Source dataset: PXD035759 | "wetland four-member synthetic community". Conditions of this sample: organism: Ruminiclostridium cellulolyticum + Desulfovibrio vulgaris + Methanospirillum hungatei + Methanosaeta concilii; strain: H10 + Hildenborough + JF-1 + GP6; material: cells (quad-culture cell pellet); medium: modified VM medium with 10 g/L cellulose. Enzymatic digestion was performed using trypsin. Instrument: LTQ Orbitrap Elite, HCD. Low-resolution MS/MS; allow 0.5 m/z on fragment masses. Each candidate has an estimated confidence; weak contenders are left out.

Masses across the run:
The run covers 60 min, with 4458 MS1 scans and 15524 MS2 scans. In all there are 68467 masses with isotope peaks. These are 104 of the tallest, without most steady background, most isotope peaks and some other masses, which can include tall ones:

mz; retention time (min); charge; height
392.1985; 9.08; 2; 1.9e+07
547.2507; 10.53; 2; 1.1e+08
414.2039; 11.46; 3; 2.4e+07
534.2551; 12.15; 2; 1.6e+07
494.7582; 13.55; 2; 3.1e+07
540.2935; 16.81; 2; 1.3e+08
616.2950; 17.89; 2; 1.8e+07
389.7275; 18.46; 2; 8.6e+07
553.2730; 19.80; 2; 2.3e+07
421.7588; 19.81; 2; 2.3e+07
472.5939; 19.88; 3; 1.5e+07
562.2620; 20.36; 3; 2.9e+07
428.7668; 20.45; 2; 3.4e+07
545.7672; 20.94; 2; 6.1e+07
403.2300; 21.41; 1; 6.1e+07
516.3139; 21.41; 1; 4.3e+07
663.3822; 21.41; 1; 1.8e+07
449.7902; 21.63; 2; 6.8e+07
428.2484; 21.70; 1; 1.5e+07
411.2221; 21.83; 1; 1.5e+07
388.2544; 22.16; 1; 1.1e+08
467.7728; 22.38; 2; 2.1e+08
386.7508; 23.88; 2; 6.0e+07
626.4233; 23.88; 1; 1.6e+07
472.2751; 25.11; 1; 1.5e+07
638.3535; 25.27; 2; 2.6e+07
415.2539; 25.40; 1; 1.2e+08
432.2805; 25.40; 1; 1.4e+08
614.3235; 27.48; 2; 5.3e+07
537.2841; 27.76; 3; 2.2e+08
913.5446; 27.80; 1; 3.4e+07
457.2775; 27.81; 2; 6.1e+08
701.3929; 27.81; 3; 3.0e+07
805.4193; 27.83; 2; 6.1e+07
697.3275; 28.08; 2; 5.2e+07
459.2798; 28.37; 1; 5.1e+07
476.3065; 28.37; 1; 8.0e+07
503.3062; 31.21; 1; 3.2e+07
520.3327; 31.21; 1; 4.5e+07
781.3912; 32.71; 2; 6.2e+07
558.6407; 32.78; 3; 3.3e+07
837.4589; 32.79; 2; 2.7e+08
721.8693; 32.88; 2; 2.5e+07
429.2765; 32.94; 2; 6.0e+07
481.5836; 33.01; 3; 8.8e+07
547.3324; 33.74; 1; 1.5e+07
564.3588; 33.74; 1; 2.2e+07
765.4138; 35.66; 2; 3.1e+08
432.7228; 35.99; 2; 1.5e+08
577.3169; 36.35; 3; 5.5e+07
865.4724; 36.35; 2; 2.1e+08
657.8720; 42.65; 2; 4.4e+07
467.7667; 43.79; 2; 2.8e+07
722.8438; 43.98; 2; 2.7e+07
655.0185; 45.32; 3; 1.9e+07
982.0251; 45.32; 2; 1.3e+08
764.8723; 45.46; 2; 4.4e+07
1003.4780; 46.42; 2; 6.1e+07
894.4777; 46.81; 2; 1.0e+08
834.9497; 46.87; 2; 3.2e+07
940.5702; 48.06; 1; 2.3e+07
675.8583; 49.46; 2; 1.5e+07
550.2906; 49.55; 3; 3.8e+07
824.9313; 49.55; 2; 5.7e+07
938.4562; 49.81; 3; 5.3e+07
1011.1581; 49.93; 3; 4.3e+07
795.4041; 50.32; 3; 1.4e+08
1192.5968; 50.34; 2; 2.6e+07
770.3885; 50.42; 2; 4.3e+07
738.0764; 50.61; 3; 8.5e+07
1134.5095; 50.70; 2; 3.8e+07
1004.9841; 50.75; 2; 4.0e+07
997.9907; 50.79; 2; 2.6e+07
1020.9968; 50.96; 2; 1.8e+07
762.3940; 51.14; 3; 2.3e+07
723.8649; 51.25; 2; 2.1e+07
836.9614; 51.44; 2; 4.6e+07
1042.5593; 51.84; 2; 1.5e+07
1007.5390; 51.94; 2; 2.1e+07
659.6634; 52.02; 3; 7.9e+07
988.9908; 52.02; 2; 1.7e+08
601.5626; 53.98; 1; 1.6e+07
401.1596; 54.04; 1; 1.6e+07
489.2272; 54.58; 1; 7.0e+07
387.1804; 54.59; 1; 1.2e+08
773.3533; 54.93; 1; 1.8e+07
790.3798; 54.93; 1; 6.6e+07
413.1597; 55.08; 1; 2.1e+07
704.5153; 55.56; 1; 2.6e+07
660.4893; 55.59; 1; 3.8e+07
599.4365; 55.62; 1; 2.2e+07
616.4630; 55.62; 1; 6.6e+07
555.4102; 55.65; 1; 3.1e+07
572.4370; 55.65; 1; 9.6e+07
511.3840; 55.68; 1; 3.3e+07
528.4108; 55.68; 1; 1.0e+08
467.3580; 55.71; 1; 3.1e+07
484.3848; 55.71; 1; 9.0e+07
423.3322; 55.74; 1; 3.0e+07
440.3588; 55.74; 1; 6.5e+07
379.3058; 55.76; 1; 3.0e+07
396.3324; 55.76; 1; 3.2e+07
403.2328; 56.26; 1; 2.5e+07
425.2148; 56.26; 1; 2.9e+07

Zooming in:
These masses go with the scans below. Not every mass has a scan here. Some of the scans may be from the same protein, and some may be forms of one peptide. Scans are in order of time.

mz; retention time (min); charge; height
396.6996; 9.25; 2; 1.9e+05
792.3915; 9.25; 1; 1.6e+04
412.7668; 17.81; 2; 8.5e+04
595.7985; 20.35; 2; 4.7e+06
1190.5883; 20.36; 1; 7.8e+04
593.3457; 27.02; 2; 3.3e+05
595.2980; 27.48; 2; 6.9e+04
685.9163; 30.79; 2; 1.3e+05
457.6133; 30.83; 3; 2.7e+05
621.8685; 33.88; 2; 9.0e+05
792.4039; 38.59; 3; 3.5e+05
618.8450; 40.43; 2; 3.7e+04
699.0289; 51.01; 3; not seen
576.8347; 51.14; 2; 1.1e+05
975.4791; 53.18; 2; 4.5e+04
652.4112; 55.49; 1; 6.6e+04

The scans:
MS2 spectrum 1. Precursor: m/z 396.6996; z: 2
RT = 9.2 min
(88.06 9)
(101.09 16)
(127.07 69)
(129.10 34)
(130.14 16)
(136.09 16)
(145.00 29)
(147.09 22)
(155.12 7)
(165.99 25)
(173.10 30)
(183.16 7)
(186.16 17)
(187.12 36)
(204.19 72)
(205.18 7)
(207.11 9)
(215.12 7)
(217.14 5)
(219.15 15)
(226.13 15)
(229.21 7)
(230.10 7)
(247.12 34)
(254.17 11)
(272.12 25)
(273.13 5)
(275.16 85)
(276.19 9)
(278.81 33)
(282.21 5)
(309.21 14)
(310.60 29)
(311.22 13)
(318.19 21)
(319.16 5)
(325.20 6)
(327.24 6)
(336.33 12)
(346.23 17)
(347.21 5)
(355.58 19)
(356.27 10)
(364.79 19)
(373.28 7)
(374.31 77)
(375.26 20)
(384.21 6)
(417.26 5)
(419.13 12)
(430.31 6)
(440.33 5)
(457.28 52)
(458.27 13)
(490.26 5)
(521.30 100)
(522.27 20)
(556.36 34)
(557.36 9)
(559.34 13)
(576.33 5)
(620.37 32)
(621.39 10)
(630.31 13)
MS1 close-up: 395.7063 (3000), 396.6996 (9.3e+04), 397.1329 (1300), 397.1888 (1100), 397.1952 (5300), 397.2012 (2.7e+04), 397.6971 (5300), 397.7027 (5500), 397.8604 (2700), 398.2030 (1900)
Best match: GDVM[+15.9949]VAGK, probability 0.99
From: 3-isopropylmalate dehydratase small subunit (leuD, B8I4G1)
Peak labels:
147.09	y1
204.19	y2
275.16	y3
374.31	y4
521.30	y5
620.37	y6
173.10	b2
272.12	b3
419.13	b4
129.10	y1-18
186.16	y2-18
155.12	b2-18
254.17	b3-18
145.00	a2
490.26	a5
375.26	y4 iso1
522.27	y5 iso1
621.39	y6 iso1

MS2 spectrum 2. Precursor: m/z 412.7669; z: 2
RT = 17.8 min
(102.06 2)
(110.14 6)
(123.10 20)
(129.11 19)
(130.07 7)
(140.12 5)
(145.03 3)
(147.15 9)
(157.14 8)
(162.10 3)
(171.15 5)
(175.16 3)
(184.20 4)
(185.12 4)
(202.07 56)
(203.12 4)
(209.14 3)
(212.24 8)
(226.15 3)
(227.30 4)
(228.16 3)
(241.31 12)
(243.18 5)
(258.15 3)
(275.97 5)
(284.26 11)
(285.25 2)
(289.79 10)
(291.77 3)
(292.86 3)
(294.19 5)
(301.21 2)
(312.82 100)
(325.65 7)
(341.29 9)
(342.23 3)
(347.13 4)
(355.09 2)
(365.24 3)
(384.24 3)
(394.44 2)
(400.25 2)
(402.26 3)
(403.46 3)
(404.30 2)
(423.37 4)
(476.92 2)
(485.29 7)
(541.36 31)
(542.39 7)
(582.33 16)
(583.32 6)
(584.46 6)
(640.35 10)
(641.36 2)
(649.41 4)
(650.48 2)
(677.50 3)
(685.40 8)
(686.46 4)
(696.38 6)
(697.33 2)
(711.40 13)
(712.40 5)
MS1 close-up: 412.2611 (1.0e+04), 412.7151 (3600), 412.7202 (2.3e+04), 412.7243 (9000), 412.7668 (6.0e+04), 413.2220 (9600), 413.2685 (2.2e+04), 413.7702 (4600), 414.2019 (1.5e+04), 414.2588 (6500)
Best match: unassigned

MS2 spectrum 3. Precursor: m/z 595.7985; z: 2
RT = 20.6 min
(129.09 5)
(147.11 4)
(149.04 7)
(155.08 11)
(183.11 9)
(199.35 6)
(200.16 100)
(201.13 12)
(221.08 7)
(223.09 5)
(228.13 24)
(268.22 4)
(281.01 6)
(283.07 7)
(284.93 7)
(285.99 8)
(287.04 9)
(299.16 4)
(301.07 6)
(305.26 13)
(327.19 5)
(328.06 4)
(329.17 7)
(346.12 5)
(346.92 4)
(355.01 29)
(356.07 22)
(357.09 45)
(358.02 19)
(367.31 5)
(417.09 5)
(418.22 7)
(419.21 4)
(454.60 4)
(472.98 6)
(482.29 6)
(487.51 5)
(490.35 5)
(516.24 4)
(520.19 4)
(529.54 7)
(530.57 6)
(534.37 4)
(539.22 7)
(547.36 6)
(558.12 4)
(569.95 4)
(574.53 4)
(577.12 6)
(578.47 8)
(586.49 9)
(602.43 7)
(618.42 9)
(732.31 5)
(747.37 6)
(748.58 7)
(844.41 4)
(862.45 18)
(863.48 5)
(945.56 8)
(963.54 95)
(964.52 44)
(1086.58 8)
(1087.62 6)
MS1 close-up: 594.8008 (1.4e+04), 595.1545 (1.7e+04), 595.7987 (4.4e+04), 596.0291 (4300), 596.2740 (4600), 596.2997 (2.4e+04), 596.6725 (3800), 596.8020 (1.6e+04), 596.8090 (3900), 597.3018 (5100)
Best match: NITDEAEISAK, probability 0.99
From: DivIVA family protein (Ccel_3443, B8I1U6)
Peak labels:
147.11	y1
305.26	y3
418.22	y4
547.36	y5
618.42	y6
747.37	y7
862.45	y8
963.54	y9
482.29	y9^2
228.13	b2
329.17	b3
129.09	y1-18
844.41	y8-18
200.16	a2
945.56	y9-18 or a9
863.48	y8 iso1
964.52	y9 iso1

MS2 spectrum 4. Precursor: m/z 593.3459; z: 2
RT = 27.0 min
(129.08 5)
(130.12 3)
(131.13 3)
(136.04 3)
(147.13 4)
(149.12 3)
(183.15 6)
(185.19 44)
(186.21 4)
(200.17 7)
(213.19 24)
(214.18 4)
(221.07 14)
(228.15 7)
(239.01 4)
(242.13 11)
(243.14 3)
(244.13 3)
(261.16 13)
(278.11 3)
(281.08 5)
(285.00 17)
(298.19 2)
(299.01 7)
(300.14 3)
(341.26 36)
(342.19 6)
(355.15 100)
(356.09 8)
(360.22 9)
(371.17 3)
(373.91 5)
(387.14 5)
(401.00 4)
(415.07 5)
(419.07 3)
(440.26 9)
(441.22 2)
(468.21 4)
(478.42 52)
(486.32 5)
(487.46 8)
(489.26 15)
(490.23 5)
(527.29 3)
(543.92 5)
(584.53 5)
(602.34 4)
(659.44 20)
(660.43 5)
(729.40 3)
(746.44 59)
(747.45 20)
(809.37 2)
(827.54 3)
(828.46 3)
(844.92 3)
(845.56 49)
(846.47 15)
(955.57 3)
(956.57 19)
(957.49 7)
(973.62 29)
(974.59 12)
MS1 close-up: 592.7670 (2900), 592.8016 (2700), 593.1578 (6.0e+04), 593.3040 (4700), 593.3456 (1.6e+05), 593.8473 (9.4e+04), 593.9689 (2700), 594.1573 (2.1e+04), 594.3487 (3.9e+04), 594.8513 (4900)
Best match: VLQVSGIEVNK, probability 0.99
From: 3-dehydroquinate synthase (aroB, B8I359)
Peak labels:
147.13	y1
261.16	y2
360.22	y3
489.26	y4
602.34	y5
659.44	y6
746.44	y7
845.56	y8
973.62	y9
487.46	y9^2
543.92	y10^2
213.19	b2
341.26	b3
440.26	b4
527.29	b5
129.08	y1-18
244.13	y2-17
729.40	y7-17
827.54	y8-18
955.57	y9-18
956.57	y9-17
478.42	y9-18^2
809.37	b8-17
185.19	a2
441.22	b4 iso1
490.23	y4 iso1
660.43	y6 iso1
747.45	y7 iso1
846.47	y8 iso1
957.49	y9-17 iso1
974.59	y9 iso1

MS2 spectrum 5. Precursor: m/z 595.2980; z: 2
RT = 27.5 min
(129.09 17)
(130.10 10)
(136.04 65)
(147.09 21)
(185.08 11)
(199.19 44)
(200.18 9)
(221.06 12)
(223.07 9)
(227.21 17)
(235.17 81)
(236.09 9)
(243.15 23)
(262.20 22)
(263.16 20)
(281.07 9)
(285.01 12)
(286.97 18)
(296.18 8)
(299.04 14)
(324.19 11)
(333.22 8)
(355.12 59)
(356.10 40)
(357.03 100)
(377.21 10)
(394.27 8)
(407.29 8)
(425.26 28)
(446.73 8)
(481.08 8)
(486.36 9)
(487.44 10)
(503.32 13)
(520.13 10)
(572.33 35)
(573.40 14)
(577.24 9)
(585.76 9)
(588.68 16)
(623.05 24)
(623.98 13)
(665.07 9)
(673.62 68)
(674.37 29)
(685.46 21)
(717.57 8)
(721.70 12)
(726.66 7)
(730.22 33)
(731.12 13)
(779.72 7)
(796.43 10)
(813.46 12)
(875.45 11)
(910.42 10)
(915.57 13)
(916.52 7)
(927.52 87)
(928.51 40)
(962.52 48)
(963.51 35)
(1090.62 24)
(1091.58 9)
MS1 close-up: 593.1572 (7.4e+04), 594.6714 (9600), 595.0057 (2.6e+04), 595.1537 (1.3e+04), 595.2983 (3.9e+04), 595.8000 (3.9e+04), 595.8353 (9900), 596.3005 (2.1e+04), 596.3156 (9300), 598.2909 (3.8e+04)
Best match: VYNQIFYDK, probability 0.99
From: 3-dehydroquinate synthase (aroB, B8I359)
Peak labels:
147.09	y1
262.20	y2
425.26	y3
572.33	y4
286.97	y4^2
685.46	y5
813.46	y6
927.52	y7
1090.62	y8
263.16	b2
377.21	b3
129.09	y1-18
796.43	y6-17
235.17	a2
910.42	b7-18 or y7-17
136.04	immonium Y
573.40	y4 iso1
1091.58	y8 iso1

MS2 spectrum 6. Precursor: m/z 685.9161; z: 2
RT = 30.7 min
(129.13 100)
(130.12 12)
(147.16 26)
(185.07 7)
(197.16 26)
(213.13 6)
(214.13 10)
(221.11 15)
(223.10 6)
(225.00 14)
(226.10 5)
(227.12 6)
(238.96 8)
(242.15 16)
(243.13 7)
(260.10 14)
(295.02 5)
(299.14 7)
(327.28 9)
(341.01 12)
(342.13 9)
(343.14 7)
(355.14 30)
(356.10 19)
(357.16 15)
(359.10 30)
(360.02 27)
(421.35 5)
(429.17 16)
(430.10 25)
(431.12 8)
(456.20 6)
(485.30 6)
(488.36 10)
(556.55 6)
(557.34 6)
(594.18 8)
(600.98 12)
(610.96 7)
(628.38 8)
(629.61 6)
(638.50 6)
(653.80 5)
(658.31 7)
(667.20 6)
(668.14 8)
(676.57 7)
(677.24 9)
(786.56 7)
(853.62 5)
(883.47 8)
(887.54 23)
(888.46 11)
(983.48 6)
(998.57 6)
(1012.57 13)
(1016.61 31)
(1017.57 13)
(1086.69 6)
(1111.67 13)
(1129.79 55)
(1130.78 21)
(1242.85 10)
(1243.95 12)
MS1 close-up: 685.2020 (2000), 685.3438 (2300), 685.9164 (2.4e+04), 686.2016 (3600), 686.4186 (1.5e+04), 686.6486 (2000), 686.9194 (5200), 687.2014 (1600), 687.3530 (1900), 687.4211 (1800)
Best match: KIIETANLEVIK, probability 0.99
From: DivIVA family protein (Ccel_3443, B8I1U6)
Peak labels:
147.16	y1
260.10	y2
359.10	y3
488.36	y4
786.56	y7
887.54	y8
1016.61	y9
1129.79	y10
1242.85	y11
242.15	b2
355.14	b3
883.47	b8
1012.57	b9
1111.67	b10
129.13	y1-18
998.57	y9-18
225.00	b2-17
638.50	b6-18
214.13	a2
327.28	a3
456.20	a4
557.34	a5
628.38	a6
677.24	p-18^2
888.46	y8 iso1
1017.57	y9 iso1
1130.78	y10 iso1

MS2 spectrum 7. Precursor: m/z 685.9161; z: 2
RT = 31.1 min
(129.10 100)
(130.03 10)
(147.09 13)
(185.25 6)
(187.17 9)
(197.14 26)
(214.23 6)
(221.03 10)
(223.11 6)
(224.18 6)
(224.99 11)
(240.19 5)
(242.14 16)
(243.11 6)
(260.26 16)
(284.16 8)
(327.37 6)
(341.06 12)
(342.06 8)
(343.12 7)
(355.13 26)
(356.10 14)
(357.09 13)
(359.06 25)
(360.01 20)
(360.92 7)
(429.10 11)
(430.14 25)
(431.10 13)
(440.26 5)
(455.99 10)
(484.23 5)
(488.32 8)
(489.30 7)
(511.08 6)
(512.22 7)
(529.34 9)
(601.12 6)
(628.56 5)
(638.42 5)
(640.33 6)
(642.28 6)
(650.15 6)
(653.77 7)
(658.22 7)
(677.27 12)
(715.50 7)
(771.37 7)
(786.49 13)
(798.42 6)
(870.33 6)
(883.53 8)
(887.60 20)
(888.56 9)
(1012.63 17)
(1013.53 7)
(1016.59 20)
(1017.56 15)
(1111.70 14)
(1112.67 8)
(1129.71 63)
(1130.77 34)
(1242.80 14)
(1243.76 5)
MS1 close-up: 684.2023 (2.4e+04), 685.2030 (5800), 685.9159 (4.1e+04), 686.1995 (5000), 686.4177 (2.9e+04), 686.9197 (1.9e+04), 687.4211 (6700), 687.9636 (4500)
Same precursor as scan 6 and at about the same time. Recurring here: scan 6's y1, y2, y4, y7, y8, y9, y10 and y11.
Best match: KIIETANLEVIK, probability 0.99
From: DivIVA family protein (Ccel_3443, B8I1U6)
Peak labels:
147.09	y1
260.26	y2
488.32	y4
715.50	y6
786.49	y7
887.60	y8
1016.59	y9
1129.71	y10
1242.80	y11
242.14	b2
484.23	b4
883.53	b8
1012.63	b9
1111.70	b10
129.10	y1-18
224.18	b2-18
638.42	b6-18
214.23	a2
327.37	a3
677.27	p-18^2
888.56	y8 iso1
1013.53	b9 iso1
1017.56	y9 iso1
1130.77	y10 iso1
1243.76	y11 iso1

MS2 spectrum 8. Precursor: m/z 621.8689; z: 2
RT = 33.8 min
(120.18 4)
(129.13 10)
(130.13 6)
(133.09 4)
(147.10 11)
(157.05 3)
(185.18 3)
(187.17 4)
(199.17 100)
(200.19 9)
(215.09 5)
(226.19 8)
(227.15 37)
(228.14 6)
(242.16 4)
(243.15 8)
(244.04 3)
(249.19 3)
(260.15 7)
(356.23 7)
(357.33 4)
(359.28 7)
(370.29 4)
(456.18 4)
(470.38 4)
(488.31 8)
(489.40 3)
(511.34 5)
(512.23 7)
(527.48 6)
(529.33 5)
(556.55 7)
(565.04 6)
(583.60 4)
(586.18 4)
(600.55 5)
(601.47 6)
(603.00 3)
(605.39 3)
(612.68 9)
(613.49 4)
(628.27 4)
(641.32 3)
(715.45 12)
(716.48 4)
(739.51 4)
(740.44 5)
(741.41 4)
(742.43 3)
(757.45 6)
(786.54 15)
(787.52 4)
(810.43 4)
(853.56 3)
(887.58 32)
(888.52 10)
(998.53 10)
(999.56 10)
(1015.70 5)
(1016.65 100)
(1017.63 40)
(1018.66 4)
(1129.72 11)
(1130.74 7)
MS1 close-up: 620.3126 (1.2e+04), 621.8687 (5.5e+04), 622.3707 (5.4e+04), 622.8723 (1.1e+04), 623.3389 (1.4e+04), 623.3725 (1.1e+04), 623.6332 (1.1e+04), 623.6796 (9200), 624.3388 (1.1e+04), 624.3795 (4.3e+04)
Compared with scan 6, this peptide measures about 128.09 Da lighter. Recurring here: scan 6's y1, y2, y3, y4, y7, y8, y9 and y10. Shifted by that mass: that scan's b3 to 227.15 (b2 here).
Best match: IIETANLEVIK, probability 0.99
From: DivIVA family protein (Ccel_3443, B8I1U6)
Peak labels:
147.10	y1
260.15	y2
359.28	y3
488.31	y4
601.47	y5
715.45	y6
786.54	y7
887.58	y8
1016.65	y9
1129.72	y10
227.15	b2
356.23	b3
129.13	y1-18
242.16	y2-18
243.15	y2-17
470.38	y4-18
998.53	y9-18
999.56	y9-17
199.17	a2
612.68	p-18^2
489.40	y4 iso1
716.48	y6 iso1
787.52	y7 iso1
888.52	y8 iso1
1017.63	y9 iso1
1130.74	y10 iso1

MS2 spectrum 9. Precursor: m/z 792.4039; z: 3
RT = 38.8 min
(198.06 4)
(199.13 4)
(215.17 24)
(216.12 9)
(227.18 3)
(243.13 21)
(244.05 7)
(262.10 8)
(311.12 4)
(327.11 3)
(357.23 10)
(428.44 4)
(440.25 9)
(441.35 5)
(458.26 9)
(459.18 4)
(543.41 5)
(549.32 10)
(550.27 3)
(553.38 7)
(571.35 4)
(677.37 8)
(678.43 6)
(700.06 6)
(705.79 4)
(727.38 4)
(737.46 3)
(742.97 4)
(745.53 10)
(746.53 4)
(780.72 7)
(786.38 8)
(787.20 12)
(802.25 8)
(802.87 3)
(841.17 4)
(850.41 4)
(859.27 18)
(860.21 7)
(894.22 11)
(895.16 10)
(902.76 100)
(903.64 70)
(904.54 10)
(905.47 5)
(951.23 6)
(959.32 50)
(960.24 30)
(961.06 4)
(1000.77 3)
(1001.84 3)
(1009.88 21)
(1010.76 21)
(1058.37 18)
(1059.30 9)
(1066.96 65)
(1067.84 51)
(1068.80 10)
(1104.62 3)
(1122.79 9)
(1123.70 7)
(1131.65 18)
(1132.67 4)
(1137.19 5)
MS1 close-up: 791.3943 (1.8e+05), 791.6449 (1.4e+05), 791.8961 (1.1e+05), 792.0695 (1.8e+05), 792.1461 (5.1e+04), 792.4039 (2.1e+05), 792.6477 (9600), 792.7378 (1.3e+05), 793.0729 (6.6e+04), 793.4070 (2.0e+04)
Best match: no reliable match

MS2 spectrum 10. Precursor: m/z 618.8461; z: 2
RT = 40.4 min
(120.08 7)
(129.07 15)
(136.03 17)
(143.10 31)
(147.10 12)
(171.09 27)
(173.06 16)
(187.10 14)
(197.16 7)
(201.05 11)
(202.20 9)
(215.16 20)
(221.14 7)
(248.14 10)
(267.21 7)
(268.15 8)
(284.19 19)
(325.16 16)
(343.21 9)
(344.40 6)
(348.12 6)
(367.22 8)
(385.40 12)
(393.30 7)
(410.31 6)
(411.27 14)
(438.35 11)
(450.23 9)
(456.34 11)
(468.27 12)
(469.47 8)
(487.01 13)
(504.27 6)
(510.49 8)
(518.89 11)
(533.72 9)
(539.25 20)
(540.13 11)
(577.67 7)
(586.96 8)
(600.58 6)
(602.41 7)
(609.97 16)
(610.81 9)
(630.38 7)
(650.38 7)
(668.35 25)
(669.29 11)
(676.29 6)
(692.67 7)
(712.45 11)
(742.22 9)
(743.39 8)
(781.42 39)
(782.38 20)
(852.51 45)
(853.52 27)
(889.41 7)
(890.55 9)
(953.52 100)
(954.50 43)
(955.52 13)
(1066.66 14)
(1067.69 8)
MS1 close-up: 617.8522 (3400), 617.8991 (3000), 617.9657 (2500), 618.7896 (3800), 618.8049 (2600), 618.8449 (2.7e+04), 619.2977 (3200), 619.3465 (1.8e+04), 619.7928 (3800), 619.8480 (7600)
Best match: GLITAIEAGYTK, probability 0.99
From: S-layer domain protein (Ccel_0275, B8I582)
Peak labels:
147.10	y1
248.14	y2
411.27	y3
468.27	y4
539.25	y5
668.35	y6
781.42	y7
852.51	y8
953.52	y9
1066.66	y10
533.72	y10^2
171.09	b2
284.19	b3
385.40	b4
456.34	b5
129.07	y1-18
393.30	y3-18
450.23	y4-18
650.38	y6-18
267.21	b3-17
367.22	b4-18
438.35	b5-18
143.10	a2
609.97	p-18^2
136.03	immonium Y
669.29	y6 iso1
782.38	y7 iso1
853.52	y8 iso1
954.50	y9 iso1
1067.69	y10 iso1

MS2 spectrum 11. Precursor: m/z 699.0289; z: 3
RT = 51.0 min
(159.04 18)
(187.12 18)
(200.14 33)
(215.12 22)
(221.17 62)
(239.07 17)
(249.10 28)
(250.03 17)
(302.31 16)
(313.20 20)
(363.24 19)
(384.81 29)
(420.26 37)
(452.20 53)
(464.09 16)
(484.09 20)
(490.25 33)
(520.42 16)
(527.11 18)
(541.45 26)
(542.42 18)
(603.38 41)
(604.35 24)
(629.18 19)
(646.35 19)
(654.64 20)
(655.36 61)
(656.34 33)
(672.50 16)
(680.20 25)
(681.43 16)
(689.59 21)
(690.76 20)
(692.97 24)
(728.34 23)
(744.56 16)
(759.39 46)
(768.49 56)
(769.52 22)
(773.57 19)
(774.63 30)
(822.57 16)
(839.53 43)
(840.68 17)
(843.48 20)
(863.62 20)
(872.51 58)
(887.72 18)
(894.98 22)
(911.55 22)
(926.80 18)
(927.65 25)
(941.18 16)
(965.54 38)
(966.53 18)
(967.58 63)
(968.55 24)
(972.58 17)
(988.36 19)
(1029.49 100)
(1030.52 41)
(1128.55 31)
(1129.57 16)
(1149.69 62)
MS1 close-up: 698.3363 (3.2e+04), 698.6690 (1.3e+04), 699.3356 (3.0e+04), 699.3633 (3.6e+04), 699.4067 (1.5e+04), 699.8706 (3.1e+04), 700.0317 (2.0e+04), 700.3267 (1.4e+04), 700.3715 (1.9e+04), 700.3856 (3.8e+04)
Best match: KQVDAILAQVGEDYISM[+15.9949]AK, probability 0.99
From: DivIVA family protein (Ccel_3443, B8I1U6)
Peak labels:
452.20	y4
728.34	y6
843.48	y7
972.58	y8
1029.49	y9
1128.55	y10
655.36	b6
768.49	b7
384.81	b7^2
839.53	b8
420.26	b8^2
967.58	b9
200.14	y2-18
822.57	b15^2 or b8-17
656.34	b6 iso1
769.52	b7 iso1
840.68	b8 iso1
968.55	b9 iso1
1030.52	y9 iso1
1129.57	y10 iso1

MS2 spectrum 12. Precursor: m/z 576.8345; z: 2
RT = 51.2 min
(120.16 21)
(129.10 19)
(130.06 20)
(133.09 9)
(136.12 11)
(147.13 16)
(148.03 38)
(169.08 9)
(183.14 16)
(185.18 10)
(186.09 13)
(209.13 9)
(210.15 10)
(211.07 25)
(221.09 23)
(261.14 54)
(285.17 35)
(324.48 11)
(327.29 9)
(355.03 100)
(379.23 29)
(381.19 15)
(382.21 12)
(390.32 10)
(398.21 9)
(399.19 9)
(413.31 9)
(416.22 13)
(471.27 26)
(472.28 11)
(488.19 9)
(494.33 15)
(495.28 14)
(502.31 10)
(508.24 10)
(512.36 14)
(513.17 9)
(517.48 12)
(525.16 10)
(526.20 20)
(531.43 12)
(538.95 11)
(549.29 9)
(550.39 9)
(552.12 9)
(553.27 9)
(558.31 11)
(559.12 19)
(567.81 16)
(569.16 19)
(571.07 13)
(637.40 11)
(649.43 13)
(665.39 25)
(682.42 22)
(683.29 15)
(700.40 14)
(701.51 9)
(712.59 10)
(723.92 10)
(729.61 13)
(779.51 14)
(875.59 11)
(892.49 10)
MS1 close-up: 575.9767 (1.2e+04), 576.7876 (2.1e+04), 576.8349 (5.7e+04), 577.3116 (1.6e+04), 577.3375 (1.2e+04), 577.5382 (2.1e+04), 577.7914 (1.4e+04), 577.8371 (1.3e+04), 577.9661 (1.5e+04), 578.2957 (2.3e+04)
Best match: NAVNIGLPIIE, probability 0.99
From: 3-isopropylmalate dehydratase small subunit (leuD, B8I4G1)
Peak labels:
148.03	y1
261.14	y2
471.27	y4
186.09	b2
285.17	b3
399.19	b4
512.36	b5
682.42	b7
779.51	b8
892.49	b9
130.06	y1-18
169.08	b2-17
381.19	b4-18
665.39	b7-17
567.81	p-18^2

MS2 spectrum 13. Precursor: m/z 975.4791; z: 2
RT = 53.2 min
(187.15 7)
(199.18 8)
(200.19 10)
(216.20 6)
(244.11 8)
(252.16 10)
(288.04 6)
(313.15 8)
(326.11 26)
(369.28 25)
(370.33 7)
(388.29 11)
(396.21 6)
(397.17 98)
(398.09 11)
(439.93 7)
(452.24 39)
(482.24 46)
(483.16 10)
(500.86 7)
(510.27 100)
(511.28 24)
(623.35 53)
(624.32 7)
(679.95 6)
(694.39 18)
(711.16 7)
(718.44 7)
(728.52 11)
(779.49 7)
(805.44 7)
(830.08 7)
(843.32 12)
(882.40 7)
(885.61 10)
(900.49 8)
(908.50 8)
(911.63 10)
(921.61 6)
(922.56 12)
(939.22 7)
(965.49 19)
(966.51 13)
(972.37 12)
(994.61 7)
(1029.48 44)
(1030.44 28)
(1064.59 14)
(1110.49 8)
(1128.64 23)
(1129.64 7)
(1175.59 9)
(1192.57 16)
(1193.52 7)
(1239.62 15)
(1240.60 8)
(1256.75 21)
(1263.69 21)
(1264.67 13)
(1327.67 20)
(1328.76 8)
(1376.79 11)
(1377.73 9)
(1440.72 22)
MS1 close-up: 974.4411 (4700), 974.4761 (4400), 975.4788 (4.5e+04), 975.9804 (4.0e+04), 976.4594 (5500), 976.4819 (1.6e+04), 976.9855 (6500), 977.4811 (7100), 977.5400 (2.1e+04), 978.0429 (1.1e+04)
Against scan 11, this peptide measures about 145.12 Da lighter. The peaks in common include scan 11's y4, y6, y7, y8, y9 and y10. Shifted by that mass: scan 11's b6 to 510.27 (b5 here), b7 to 623.35 (b6 here), b8 to 694.39 (b7 here).
Best match: [-17.0265]-QVDAILAQVGEDYISM[+15.9949]AK, probability 0.99
From: DivIVA family protein (Ccel_3443, B8I1U6)
Peak labels:
452.24	y4
728.52	y6
843.32	y7
972.37	y8
1029.48	y9
1128.64	y10
1256.75	y11
1327.67	y12
1440.72	y13
326.11	b3
397.17	b4
510.27	b5
623.35	b6
694.39	b7
921.61	b9
200.19	y2-18
1110.49	y10-18
1239.62	y11-17
805.44	b8-17
369.28	a4
482.24	a5
398.09	b4 iso1
511.28	b5 iso1
624.32	b6 iso1
1030.44	y9 iso1
1129.64	y10 iso1
1240.60	y11-17 iso1
1328.76	y12 iso1

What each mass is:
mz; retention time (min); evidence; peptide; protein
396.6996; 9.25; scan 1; GDVM[+15.9949]VAGK; leuD
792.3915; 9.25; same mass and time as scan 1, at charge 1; GDVM[+15.9949]VAGK; leuD
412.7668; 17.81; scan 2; not assigned; -
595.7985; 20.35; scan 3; NITDEAEISAK; DivIVA family protein (B8I1U6)
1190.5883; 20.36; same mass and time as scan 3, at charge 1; NITDEAEISAK; DivIVA family protein (B8I1U6)
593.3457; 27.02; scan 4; VLQVSGIEVNK; aroB
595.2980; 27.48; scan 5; VYNQIFYDK; aroB
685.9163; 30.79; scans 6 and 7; KIIETANLEVIK; DivIVA family protein (B8I1U6)
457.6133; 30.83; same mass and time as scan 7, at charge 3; KIIETANLEVIK; DivIVA family protein (B8I1U6)
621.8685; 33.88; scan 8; IIETANLEVIK; DivIVA family protein (B8I1U6)
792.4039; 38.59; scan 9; not assigned; -
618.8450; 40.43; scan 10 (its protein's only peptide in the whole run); GLITAIEAGYTK; S-layer domain protein (B8I582) (rests on one peptide)
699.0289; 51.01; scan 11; KQVDAILAQVGEDYISM[+15.9949]AK; DivIVA family protein (B8I1U6)
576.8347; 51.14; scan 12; NAVNIGLPIIE; leuD
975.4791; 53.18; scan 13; [-17.0265]-QVDAILAQVGEDYISM[+15.9949]AK; DivIVA family protein (B8I1U6)
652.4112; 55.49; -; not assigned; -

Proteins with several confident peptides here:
- Scans 1 and 12: 2 peptides of 3-isopropylmalate dehydratase small subunit (leuD, B8I4G1). These scans cover residues 52-59 and 94-104 of its 163 residues.
- Scans 3, 6, 7, 8, 11 and 13: 5 peptides of DivIVA family protein (Ccel_3443, B8I1U6). These scans cover residues 24-42 and 92-114 of its 154 residues.
- Scans 4 and 5: 2 peptides of 3-dehydroquinate synthase (aroB, B8I359). These scans cover residues 56-66 and 313-321 of its 359 residues.